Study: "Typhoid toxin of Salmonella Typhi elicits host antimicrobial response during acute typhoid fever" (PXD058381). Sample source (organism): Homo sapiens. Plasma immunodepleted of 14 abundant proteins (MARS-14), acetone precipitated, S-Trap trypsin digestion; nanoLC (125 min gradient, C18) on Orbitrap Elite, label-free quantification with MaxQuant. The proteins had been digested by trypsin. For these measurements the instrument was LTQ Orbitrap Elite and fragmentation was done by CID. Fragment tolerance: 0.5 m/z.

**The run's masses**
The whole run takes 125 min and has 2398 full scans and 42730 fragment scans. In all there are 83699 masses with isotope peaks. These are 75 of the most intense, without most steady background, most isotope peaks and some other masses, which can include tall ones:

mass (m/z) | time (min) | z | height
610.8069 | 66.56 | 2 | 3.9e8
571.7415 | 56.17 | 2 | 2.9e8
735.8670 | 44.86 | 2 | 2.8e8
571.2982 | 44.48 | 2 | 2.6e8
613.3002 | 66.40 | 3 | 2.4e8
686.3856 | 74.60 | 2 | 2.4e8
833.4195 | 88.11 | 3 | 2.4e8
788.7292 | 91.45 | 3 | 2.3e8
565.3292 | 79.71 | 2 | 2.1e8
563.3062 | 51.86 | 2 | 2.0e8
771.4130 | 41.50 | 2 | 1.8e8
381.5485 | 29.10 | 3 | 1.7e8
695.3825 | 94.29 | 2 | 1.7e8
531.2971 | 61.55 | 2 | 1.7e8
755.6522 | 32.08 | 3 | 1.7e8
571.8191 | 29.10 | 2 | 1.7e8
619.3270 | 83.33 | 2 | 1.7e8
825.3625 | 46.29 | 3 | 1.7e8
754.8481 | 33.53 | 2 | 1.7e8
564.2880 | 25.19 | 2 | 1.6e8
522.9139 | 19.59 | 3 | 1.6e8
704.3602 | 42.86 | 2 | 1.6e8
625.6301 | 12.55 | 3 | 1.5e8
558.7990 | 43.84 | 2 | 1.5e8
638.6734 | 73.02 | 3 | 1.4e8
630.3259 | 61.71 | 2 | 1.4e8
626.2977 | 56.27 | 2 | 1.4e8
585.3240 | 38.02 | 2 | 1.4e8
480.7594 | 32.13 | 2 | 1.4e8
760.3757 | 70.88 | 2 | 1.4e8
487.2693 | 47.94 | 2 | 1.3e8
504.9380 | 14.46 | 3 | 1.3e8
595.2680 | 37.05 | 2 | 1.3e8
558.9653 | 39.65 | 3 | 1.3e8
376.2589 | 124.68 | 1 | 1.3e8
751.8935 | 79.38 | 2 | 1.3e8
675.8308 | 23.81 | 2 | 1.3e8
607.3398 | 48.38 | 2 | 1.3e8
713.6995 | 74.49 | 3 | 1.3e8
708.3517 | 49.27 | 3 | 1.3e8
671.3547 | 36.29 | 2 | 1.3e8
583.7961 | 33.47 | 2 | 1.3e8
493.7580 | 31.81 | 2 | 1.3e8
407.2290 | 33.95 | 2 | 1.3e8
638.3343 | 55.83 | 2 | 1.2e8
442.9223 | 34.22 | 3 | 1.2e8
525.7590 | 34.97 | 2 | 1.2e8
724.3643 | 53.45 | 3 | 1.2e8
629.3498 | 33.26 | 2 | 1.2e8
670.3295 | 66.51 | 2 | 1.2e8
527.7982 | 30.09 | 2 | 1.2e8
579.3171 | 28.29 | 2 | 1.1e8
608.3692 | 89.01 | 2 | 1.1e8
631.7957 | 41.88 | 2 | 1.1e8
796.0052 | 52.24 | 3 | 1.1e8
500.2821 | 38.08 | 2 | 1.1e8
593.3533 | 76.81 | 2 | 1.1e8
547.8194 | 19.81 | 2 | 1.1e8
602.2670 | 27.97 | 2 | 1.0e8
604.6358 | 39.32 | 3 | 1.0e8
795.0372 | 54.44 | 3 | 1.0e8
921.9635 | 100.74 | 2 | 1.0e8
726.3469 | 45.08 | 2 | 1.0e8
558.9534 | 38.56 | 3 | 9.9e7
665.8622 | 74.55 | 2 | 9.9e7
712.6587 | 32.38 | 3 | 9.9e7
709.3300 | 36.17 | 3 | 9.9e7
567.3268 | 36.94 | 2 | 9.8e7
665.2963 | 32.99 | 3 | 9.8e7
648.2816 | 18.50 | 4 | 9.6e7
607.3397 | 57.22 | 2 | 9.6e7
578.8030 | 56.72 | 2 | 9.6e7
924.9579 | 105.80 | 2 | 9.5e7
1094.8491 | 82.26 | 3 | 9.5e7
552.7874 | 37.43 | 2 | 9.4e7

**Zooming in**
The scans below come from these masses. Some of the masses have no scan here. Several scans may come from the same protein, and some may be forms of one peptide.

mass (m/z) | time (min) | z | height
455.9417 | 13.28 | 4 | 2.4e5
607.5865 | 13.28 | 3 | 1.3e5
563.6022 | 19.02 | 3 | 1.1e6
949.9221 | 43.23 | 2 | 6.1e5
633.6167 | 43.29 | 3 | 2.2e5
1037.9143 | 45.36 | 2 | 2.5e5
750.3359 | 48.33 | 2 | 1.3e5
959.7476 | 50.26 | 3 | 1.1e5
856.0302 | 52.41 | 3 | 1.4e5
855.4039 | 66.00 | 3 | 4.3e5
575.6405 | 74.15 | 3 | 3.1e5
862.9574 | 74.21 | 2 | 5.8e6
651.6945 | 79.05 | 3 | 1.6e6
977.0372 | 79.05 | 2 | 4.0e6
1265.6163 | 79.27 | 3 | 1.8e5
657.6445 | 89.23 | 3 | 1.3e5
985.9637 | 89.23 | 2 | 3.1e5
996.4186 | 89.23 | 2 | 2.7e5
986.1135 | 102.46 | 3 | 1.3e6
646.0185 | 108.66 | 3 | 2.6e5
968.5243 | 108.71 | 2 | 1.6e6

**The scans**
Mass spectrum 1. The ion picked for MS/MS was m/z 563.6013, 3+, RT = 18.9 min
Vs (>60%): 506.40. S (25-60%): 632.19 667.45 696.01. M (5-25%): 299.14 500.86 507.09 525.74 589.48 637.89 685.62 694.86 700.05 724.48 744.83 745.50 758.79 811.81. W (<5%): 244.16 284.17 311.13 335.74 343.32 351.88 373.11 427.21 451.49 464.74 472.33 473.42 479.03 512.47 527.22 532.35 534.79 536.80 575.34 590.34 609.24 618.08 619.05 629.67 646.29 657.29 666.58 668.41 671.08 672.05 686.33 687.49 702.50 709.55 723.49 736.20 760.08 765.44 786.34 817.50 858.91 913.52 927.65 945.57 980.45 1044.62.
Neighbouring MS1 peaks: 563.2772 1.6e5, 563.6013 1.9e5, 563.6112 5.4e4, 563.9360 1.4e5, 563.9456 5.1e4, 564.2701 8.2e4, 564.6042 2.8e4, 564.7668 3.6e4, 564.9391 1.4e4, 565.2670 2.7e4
Assignment: GDS[-18.0106]GGAFAVQDPNDKTK
Confidence: likely
Could also be: GD[-18.0106]SGGAFAVQDPNDKTK - unlikely
Same sequence; the site is what is uncertain.
From: Complement C1s subcomponent (C1S, P09871)
Peak labels (best match): 702.50 = y6; 817.50 = y7 +D; 945.57 = y8 +Q; 1044.62 = y9 +V; 632.19 = y11^2 +FA; 667.45 = y12^2 +A; 696.01 = y13^2 +G; 724.48 = y14^2 +G; 506.40 = y15^3 +S[-18.0106]; 299.14 = b4; 427.21 = b6 +GA

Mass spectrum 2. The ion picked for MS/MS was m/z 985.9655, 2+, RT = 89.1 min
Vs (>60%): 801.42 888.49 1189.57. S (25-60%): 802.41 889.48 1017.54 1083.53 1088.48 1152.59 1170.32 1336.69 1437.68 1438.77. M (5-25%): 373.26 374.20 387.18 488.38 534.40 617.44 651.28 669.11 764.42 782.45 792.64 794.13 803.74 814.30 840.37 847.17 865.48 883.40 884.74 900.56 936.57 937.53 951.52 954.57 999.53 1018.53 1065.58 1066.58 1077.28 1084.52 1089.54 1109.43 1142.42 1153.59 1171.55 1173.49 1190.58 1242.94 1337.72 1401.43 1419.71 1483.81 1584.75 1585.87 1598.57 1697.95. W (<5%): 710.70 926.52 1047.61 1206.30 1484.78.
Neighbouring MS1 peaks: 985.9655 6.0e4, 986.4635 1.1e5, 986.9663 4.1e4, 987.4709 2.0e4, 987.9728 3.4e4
Assignment: C[+57.0215]LLFTFTAESPSEDPTR
Confidence: confident
Could also be: nothing close
From: Coagulation factor XI (F11, P03951)
Peak labels: 373.26 = y3 +PTR; 488.38 = y4 +D; 801.42 = y7 +PSE; 888.49 = y8 +S; 1017.54 = y9 +E; 1088.48 = y10 +A; 1189.57 = y11 +T; 1336.69 = y12 +F; 1437.68 = y13 +T; 1584.75 = y14 +F; 1697.95 = y15 +L; 387.18 = b3 +C[+57.0215]LL; 534.40 = b4 +F; 782.45 = b6 +TF; 883.40 = b7 +T; 954.57 = b8 +A; 1083.53 = b9 +E; 1483.81 = b13; 999.53 = y9-18; 1419.71 = y13-18; 764.42 = b6-18; 865.48 = b7-18; 936.57 = b8-18; 1065.58 = b9-18; 1152.59 = b10-18; 926.52 = a8; 802.41 = y7 M+1; 889.48 = y8 M+1; 937.53 = b8-18 M+1; 1018.53 = y9 M+1; 1066.58 = b9-18 M+1; 1084.52 = b9 M+1; 1089.54 = y10 M+1; 1190.58 = y11 M+1; 1337.72 = y12 M+1; 1484.78 = b13 M+1; 1585.87 = y14 M+1

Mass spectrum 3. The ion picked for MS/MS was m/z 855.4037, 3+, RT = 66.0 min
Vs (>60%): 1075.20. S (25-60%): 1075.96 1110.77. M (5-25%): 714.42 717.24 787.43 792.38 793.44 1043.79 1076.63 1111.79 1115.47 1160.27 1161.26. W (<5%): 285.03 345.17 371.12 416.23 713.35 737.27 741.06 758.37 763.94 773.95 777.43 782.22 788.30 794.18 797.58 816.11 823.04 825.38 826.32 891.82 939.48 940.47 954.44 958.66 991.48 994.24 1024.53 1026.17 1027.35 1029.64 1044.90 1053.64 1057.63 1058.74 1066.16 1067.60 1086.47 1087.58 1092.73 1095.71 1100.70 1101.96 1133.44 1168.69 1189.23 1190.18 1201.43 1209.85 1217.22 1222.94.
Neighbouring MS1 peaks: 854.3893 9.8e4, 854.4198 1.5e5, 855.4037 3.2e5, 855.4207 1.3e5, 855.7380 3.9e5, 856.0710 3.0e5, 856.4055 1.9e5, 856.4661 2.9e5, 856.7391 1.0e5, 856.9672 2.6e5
Assignment: MNVAPAC[+57.0215]LPERDWAESTLM[+15.9949]TQK
Confidence: probable
Could also be: nothing close
From: Coagulation factor X (F10, P00742)
Peak labels: 737.27 = y6; 1024.53 = y9 +AES; 1075.20 = y18^2; 717.24 = y18^3; 1110.77 = y19^2 +A; 1160.27 = y20^2 +V; 1217.22 = y21^2 +N; 345.17 = b3 +MNV; 416.23 = b4 +A; 954.44 = b9

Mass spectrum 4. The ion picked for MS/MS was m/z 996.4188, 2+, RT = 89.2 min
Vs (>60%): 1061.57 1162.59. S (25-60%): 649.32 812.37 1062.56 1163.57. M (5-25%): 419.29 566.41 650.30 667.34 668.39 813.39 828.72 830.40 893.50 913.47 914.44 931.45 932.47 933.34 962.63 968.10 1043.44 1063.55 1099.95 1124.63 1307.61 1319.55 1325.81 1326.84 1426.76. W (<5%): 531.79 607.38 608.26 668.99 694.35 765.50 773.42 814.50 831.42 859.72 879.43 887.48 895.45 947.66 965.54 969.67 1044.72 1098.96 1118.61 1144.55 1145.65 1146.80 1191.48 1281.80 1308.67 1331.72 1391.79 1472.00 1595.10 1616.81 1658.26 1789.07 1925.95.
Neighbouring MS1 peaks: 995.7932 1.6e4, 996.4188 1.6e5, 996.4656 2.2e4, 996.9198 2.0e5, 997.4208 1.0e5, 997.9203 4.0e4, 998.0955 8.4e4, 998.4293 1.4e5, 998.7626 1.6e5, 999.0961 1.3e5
Assignment: C[+57.0215]Q[-17.0265]FFTYTPAQASC[+57.0215]NEGK
Confidence: likely
Could also be: nothing close
From: Coagulation factor XI (F11, P03951), if the peptide is right
Peak labels: 607.38 = y5; 694.35 = y6 +S; 765.50 = y7 +A; 893.50 = y8 +Q; 1061.57 = y10 +PA; 1162.59 = y11 +T; 1325.81 = y12 +Y; 1426.76 = y13 +T; 419.29 = b3 +C[+57.0215]Q[-17.0265]F; 566.41 = b4 +F; 667.34 = b5 +T; 830.40 = b6 +Y; 931.45 = b7 +T; 1144.55 = y11-18; 1145.65 = y11-17; 1307.61 = y12-18; 649.32 = b5-18; 812.37 = b6-18; 913.47 = b7-18; 668.39 = b5 M+1; 932.47 = b7 M+1; 1062.56 = y10 M+1; 1146.80 = y11-17 M+1; 1163.57 = y11 M+1; 1326.84 = y12 M+1

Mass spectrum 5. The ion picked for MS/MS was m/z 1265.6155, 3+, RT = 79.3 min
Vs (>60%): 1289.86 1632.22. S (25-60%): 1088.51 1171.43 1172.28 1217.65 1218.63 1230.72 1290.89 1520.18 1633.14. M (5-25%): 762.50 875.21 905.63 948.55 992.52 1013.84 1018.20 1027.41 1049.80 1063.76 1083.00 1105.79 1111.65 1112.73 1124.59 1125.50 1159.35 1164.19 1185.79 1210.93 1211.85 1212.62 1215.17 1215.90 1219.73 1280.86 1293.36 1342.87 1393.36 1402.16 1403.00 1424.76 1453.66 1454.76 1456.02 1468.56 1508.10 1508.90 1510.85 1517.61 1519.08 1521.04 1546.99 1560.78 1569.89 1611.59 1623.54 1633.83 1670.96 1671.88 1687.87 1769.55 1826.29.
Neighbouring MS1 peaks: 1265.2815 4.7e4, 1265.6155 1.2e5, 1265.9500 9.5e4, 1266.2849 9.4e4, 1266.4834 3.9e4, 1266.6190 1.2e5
Assignment: unknown

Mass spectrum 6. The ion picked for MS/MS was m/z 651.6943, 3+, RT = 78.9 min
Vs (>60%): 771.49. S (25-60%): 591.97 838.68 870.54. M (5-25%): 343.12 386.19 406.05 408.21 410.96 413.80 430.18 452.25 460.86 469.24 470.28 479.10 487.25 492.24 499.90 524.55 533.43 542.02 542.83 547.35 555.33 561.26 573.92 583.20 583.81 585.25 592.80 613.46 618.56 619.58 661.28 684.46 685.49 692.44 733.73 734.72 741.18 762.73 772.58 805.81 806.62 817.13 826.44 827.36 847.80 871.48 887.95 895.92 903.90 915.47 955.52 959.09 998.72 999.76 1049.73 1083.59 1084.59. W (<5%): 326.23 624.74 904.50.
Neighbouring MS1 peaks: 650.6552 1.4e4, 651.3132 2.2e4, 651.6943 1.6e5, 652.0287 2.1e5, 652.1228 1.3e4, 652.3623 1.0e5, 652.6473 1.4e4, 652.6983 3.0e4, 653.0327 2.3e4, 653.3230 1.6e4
Assignment: QLTSGPNQEQVSPLTLLK
Confidence: confident
Could also be: nothing close
From: Alpha-2-antiplasmin (SERPINF2, P08697)
Peak labels: 684.46 = y6; 771.49 = y7 +S; 386.19 = y7^2; 870.54 = y8 +V; 998.72 = y9 +Q; 499.90 = y9^2; 343.12 = b3 +QLT; 430.18 = b4 +S; 487.25 = b5 +G; 826.44 = b8 +PNQ; 955.52 = b9 +E; 1083.59 = b10 +Q; 591.97 = b11^2 +V; 555.33 = y10-18^2; 619.58 = y11-18^2; 326.23 = b3-17; 533.43 = b10-18^2; 838.68 = b16-18^2; 469.24 = b5-18 or b9-18^2; 903.90 = b17^2 or y17-18^2; 772.58 = y7 M+1; 827.36 = b8 M+1; 999.76 = y9 M+1; 1084.59 = b10 M+1

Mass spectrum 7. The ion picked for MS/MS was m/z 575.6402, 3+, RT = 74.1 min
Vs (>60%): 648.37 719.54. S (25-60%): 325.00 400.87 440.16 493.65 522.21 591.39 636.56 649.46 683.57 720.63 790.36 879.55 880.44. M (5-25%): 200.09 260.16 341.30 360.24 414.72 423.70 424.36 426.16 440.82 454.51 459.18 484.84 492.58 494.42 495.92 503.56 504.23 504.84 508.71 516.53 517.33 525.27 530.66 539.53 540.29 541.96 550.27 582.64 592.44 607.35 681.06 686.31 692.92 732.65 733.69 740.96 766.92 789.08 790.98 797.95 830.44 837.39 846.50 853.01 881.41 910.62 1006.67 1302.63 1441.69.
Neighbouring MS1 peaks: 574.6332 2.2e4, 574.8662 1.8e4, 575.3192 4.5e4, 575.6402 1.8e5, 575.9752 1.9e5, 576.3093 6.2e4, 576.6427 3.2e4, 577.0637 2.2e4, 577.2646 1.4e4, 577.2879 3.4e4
Assignment: LLNIQTYC[+57.0215]AGPAYLK
Confidence: confident
Could also be: nothing close
From: Carboxypeptidase N subunit 2 (CPN2, P22792)
Peak labels: 260.16 = y2 +LK; 591.39 = y5 +PAY; 648.37 = y6 +G; 325.00 = y6^2; 719.54 = y7 +A; 360.24 = y7^2; 879.55 = y8 +C[+57.0215]; 440.16 = y8^2; 522.21 = y9^2 +Y; 636.56 = y11^2 +QT; 692.92 = y12^2 +I; 341.30 = b3 +LLN; 454.51 = b4 +I; 582.64 = b5 +Q; 683.57 = b6 +T; 846.50 = b7 +Y; 1006.67 = b8 +C[+57.0215]; 504.23 = b8^2; 539.53 = b9^2 +A; 1302.63 = b12 +GPA; 733.69 = b13^2 +Y; 790.36 = b14^2 +L; 530.66 = b9-18^2; 592.44 = y5 M+1; 720.63 = y7 M+1

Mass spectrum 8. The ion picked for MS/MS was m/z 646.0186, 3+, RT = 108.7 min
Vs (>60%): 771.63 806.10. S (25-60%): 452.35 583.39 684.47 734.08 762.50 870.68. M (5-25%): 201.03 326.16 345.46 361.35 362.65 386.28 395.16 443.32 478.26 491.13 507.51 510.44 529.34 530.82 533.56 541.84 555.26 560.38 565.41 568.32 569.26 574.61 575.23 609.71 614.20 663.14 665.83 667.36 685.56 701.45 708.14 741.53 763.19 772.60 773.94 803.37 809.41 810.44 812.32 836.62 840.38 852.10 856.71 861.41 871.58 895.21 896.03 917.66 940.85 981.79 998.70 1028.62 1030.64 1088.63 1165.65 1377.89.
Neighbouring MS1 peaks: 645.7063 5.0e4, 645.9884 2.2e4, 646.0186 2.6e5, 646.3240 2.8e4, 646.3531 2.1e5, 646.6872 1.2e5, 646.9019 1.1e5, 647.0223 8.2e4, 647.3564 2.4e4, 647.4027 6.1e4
Compared with scan 6, this peptide measures about 17.03 Da lighter. Shared peaks include that scan's y6, y7, y7^2, y8 and y9. Shifted by that mass, divided by the ion's charge: that scan's b3 to 326.16, b8 to 809.41, b11^2 to 583.39.
Assignment: [-17.0265]-QLTSGPNQEQVSPLTLLK
Confidence: confident
Could also be: nothing close
From: Alpha-2-antiplasmin (SERPINF2, P08697)
Peak labels: 684.47 = y6; 771.63 = y7 +S; 386.28 = y7^2; 870.68 = y8 +V; 998.70 = y9 +Q; 734.08 = y13^2; 762.50 = y14^2 +G; 806.10 = y15^2 +S; 856.71 = y16^2 +T; 326.16 = b3 +[-17.0265]-QLT; 809.41 = b8; 1165.65 = b11 +EQV; 583.39 = b11^2; 395.16 = b4-18; 452.35 = b5-18; 574.61 = b11-18^2; 772.60 = y7 M+1; 871.58 = y8 M+1

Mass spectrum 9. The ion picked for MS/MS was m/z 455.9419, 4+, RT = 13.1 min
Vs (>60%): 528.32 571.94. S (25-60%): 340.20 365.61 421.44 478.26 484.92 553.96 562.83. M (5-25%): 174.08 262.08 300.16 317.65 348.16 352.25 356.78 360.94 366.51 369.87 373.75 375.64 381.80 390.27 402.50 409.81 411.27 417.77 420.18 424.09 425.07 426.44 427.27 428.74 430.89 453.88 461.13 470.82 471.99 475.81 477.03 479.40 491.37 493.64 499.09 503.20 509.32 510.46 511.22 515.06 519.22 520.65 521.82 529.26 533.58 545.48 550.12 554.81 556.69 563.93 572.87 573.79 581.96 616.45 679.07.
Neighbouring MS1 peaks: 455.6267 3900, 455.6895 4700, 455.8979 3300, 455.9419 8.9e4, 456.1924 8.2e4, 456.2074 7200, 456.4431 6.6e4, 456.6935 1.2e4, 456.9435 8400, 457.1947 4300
Assignment: TC[+57.0215]QAW[+31.9898]SSM[+15.9949]TPHSHSR
Confidence: probable
Could also be: nothing close
From: Apolipoprotein(a) (LPA, P08519)
Peak labels: 411.27 = y7^2; 484.92 = y8^2 +M[+15.9949]; 528.32 = y9^2 +S; 571.94 = y10^2 +S; 478.26 = y12^3 +AW[+31.9898]; 390.27 = b3 +TC[+57.0215]Q; 461.13 = b4 +A; 679.07 = b5 +W[+31.9898]; 340.20 = b5^2; 262.08 = y2 or b2

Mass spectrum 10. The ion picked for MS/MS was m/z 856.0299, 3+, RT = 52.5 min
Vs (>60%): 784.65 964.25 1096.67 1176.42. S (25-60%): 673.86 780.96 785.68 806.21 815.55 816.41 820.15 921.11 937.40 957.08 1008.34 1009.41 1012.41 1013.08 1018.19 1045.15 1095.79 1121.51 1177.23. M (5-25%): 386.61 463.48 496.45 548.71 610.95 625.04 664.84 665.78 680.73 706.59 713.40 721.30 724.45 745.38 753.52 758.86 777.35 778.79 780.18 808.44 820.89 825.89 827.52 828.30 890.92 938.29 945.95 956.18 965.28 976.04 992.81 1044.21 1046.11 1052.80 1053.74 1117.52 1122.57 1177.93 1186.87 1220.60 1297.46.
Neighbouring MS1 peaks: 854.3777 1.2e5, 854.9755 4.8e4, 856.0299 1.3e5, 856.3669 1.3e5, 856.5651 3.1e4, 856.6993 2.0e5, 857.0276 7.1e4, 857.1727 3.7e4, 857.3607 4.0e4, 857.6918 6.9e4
Assignment: SQC[+57.0215]TYSNPEGTVVLAC[+57.0215]DQAQC[+57.0215]R with a sodium ion in place of a proton (+21.982 Da) (unlocalised)
Confidence: probable
Could also be: nothing close
From: Carboxypeptidase N subunit 2 (CPN2, P22792)
Peak labels: 777.35 = y6; 937.40 = y7 +C[+57.0215]; 1008.34 = y8 +A; 1121.51 = y9 +L; 1220.60 = y10 +V; 610.95 = y10^2; 964.25 = y17^2; 1095.79 = y19^2 +TY; 1176.42 = y20^2 +C[+57.0215]; 673.86 = b12^2; 780.18 = b14^2 +VL; 815.55 = b15^2 +A; 1052.80 = b19^2; 664.84 = b12-18^2; 1122.57 = y9 M+1

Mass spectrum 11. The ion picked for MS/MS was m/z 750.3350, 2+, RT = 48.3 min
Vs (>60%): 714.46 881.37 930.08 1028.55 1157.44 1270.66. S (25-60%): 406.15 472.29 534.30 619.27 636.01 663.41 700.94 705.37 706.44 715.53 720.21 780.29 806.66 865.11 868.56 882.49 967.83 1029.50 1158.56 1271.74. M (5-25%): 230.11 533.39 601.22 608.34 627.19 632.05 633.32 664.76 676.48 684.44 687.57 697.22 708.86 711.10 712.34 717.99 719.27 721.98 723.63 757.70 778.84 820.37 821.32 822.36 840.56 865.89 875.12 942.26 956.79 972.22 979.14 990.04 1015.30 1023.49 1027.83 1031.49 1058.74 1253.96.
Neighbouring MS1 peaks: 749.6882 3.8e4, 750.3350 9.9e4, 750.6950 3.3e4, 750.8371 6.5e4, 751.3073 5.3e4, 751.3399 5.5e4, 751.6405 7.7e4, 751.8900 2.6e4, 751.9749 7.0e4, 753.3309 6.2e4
Assignment: TQLEFMSQ[+0.9840]QC[+57.0215]AR
Confidence: probable
Could also be: nothing close
From: A disintegrin and metalloproteinase with thrombospondin motifs 13 (ADAMTS13, Q76LX8)
Peak labels: 406.15 = y3 +C[+57.0215]AR; 534.30 = y4 +Q; 663.41 = y5 +Q[+0.9840]; 881.37 = y7 +MS; 1028.55 = y8 +F; 1157.44 = y9 +E; 1270.66 = y10 +L; 636.01 = y10^2; 230.11 = b2 +TQ; 472.29 = b4 +LE; 619.27 = b5 +F; 601.22 = b5-18; 820.37 = b7-17; 882.49 = y7 M+1; 1029.50 = y8 M+1; 1158.56 = y9 M+1; 1271.74 = y10 M+1

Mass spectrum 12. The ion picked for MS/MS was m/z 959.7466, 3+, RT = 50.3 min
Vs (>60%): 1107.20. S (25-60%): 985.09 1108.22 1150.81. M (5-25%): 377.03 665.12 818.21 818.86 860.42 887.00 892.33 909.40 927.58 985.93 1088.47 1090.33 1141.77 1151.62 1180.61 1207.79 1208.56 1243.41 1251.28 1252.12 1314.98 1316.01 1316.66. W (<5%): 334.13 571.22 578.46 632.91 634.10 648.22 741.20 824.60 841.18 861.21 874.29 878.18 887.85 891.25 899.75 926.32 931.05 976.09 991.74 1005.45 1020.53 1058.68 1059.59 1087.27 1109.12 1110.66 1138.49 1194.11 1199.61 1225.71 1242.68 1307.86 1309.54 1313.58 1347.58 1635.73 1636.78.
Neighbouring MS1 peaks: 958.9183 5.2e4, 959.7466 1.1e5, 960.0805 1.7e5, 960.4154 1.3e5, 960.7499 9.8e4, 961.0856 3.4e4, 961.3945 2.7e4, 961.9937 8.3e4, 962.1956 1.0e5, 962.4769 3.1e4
Assignment: SC[+57.0215]ESNSPFPVHPGTAEC[+57.0215]C[+57.0215]T[+27.9949]KEGLER
Confidence: likely
Could also be: SC[+57.0215]ESNSPFPVHPGTAEC[+57.0215]C[+57.0215]TK[+27.9949]EGLER - unlikely
Same sequence; the site is what is uncertain.
From: Vitamin D-binding protein (GC, P02774), if the peptide is right
Peak labels (best match): 860.42 = y7; 1020.53 = y8 +C[+57.0215]; 1180.61 = y9 +C[+57.0215]; 1309.54 = y10 +E; 1635.73 = y14; 818.86 = y14^2; 887.00 = y15^2 +H; 985.09 = y17^2 +PV; 1058.68 = y18^2 +F; 1107.20 = y19^2 +P; 1150.81 = y20^2 +S; 1207.79 = y21^2 +N; 1251.28 = y22^2 +S; 1316.01 = y23^2 +E; 377.03 = b3 +SC[+57.0215]E; 665.12 = b6 +SNS; 909.40 = b8 +PF; 648.22 = b6-17; 891.25 = b8-18; 892.33 = b8-17; 1088.47 = b10-17; 1636.78 = y14 M+1

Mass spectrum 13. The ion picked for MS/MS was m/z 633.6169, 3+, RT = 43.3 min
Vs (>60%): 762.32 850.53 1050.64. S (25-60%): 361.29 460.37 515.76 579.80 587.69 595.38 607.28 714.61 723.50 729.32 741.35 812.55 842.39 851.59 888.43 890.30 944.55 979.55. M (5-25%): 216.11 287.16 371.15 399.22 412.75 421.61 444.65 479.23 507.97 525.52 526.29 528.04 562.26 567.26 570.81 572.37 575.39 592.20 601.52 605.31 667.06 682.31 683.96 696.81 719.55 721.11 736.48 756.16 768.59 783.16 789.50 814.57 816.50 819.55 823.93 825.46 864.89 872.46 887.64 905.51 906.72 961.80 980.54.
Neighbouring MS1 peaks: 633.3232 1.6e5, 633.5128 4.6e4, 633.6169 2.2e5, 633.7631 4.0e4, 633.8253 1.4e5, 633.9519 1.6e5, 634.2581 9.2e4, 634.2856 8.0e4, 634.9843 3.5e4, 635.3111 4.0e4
Assignment: TPENYPNAGLTENYC[+57.0215]R
Confidence: confident
Could also be: nothing close
From: Apolipoprotein(a) (LPA, P08519)
Peak labels: 741.35 = y5; 842.39 = y6 +T; 729.32 = y12^2; 605.31 = b5; 816.50 = b7 +PN; 887.64 = b8 +A; 944.55 = b9 +G; 579.80 = b11^2 +LT; 783.16 = b14^2 +ENY

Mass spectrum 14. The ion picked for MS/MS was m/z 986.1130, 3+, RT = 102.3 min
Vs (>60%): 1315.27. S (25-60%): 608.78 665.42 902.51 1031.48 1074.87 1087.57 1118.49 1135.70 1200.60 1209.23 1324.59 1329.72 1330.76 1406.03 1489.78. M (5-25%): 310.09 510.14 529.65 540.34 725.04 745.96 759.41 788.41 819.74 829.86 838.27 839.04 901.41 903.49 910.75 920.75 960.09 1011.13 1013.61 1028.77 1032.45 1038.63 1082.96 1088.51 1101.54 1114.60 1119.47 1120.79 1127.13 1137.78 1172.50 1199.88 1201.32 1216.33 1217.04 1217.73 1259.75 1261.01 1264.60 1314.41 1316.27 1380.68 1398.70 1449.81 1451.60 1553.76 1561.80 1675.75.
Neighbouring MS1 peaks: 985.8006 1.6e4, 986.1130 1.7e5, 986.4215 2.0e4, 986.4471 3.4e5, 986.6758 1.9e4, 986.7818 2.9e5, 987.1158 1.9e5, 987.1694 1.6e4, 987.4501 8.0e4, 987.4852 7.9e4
Assignment: ELSSFIDKGQE[-18.0106]LC[+57.0215]ADYSENTFTEYK
Confidence: possible
Could also be: ELSSFID[-18.0106]KGQELC[+57.0215]ADYSENTFTEYK - unlikely; ELSSFIDKGQELC[+57.0215]AD[-18.0106]YSENTFTEYK - unlikely; ELSS[-18.0106]FIDKGQELC[+57.0215]ADYSENTFTEYK - unlikely
Same sequence; the site is what is uncertain.
From: Vitamin D-binding protein (GC, P02774), if the peptide is right
Peak labels (best match): 310.09 = y2 +YK; 540.34 = y4 +TE; 788.41 = y6 +TF; 902.51 = y7 +N; 1031.48 = y8 +E; 1118.49 = y9 +S; 1082.96 = y18^2; 1314.41 = y22^2; 608.78 = b11^2; 1329.72 = b12 +L; 665.42 = b12^2; 1489.78 = b13 +C[+57.0215]; 1675.75 = b15 +AD; 838.27 = b15^2; 1135.70 = b20^2; 1209.23 = b21^2 +F; 1259.75 = b22^2 +T; 1406.03 = b24^2 +EY; 1101.54 = y9-17; 1264.60 = y10-17; 1087.57 = b10-18; 1315.27 = b23-18^2; 829.86 = b15-17^2 or b15-18^2; 1032.45 = y8 M+1; 1119.47 = y9 M+1; 1330.76 = b12 M+1

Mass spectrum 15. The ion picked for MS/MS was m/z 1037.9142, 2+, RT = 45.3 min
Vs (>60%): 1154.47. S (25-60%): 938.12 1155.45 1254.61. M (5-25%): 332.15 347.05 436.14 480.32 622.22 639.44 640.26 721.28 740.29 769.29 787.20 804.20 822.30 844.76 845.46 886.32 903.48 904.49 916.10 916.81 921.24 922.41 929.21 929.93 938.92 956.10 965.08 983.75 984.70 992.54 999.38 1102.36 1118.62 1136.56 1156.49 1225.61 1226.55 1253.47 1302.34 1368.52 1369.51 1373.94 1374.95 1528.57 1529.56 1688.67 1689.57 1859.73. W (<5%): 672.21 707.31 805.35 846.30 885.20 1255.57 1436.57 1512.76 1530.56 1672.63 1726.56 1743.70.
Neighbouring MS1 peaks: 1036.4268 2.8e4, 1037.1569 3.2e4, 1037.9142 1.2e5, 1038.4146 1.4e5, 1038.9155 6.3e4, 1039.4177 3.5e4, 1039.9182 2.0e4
Assignment: SLGEC[+57.0215]C[+57.0215]DVED[-18.0106]STTC[+57.0215]FNAK
Confidence: unlikely
Could also be: SLGEC[+57.0215]C[+57.0215]DVEDST[-18.0106]TC[+57.0215]FNAK - unlikely; SLGEC[+57.0215]C[+57.0215]DVEDS[-18.0106]TTC[+57.0215]FNAK - unlikely; SLGEC[+57.0215]C[+57.0215]DVE[-18.0106]DSTTC[+57.0215]FNAK - unlikely
Same sequence; the site is what is uncertain.
From: Vitamin D-binding protein (GC, P02774)
Peak labels (best match): 332.15 = y3 +NAK; 639.44 = y5 +C[+57.0215]F; 740.29 = y6 +T; 1154.47 = y10; 1253.47 = y11 +V; 1368.52 = y12 +D; 1528.57 = y13 +C[+57.0215]; 1688.67 = y14 +C[+57.0215]; 844.76 = y14^2; 938.12 = y16^2 +GE; 707.31 = b6; 822.30 = b7 +D; 921.24 = b8 +V; 1436.57 = b13; 1743.70 = b15 +C[+57.0215]F; 622.22 = y5-17; 804.20 = b7-18; 1726.56 = b15-17; 640.26 = y5 M+1; 922.41 = b8 M+1; 1155.45 = y10 M+1; 1689.57 = y14 M+1

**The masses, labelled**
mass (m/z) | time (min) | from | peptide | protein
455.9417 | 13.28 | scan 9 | TC[+57.0215]QAW[+31.9898]SSM[+15.9949]TPHSHSR | LPA
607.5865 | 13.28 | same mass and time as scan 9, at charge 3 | TC[+57.0215]QAW[+31.9898]SSM[+15.9949]TPHSHSR | LPA
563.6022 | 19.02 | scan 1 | GDS[-18.0106]GGAFAVQDPNDKTK (site uncertain) | C1S
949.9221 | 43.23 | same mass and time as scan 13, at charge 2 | TPENYPNAGLTENYC[+57.0215]R | LPA
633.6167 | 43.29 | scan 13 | TPENYPNAGLTENYC[+57.0215]R | LPA
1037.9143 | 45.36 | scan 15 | SLGEC[+57.0215]C[+57.0215]DVED[-18.0106]STTC[+57.0215]FNAK (site uncertain) | GC
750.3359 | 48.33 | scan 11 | TQLEFMSQ[+0.9840]QC[+57.0215]AR | ADAMTS13
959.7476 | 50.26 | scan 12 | SC[+57.0215]ESNSPFPVHPGTAEC[+57.0215]C[+57.0215]T[+27.9949]KEGLER (uncertain) | GC, if the peptide is right
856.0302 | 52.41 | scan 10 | SQC[+57.0215]TYSNPEGTVVLAC[+57.0215]DQAQC[+57.0215]R plus a sodium ion in place of a proton (+21.982 Da), site not determined | CPN2
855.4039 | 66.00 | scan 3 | MNVAPAC[+57.0215]LPERDWAESTLM[+15.9949]TQK | F10
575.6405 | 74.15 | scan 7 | LLNIQTYC[+57.0215]AGPAYLK | CPN2
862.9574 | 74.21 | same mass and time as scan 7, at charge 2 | LLNIQTYC[+57.0215]AGPAYLK | CPN2
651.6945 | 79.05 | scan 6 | QLTSGPNQEQVSPLTLLK | SERPINF2
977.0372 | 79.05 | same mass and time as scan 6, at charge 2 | QLTSGPNQEQVSPLTLLK | SERPINF2
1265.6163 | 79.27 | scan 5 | unknown | -
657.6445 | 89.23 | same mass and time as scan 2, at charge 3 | C[+57.0215]LLFTFTAESPSEDPTR | F11
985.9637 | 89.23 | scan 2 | C[+57.0215]LLFTFTAESPSEDPTR | F11
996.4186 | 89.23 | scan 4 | C[+57.0215]Q[-17.0265]FFTYTPAQASC[+57.0215]NEGK (uncertain) | F11, if the peptide is right
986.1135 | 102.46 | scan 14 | ELSSFIDKGQE[-18.0106]LC[+57.0215]ADYSENTFTEYK (only a guess) | GC, if the peptide is right
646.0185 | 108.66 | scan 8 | [-17.0265]-QLTSGPNQEQVSPLTLLK | SERPINF2
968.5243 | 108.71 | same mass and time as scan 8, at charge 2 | [-17.0265]-QLTSGPNQEQVSPLTLLK | SERPINF2

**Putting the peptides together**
- Scans 7 and 10: 2 peptides of Carboxypeptidase N subunit 2 (CPN2, P22792). These scans cover residues 417-431 and 479-500 of its 545 residues.
- Scans 9 and 13: 2 peptides of Apolipoprotein(a) (LPA, P08519). These scans cover residues 162-176 and 1537-1552 of its 2040 residues.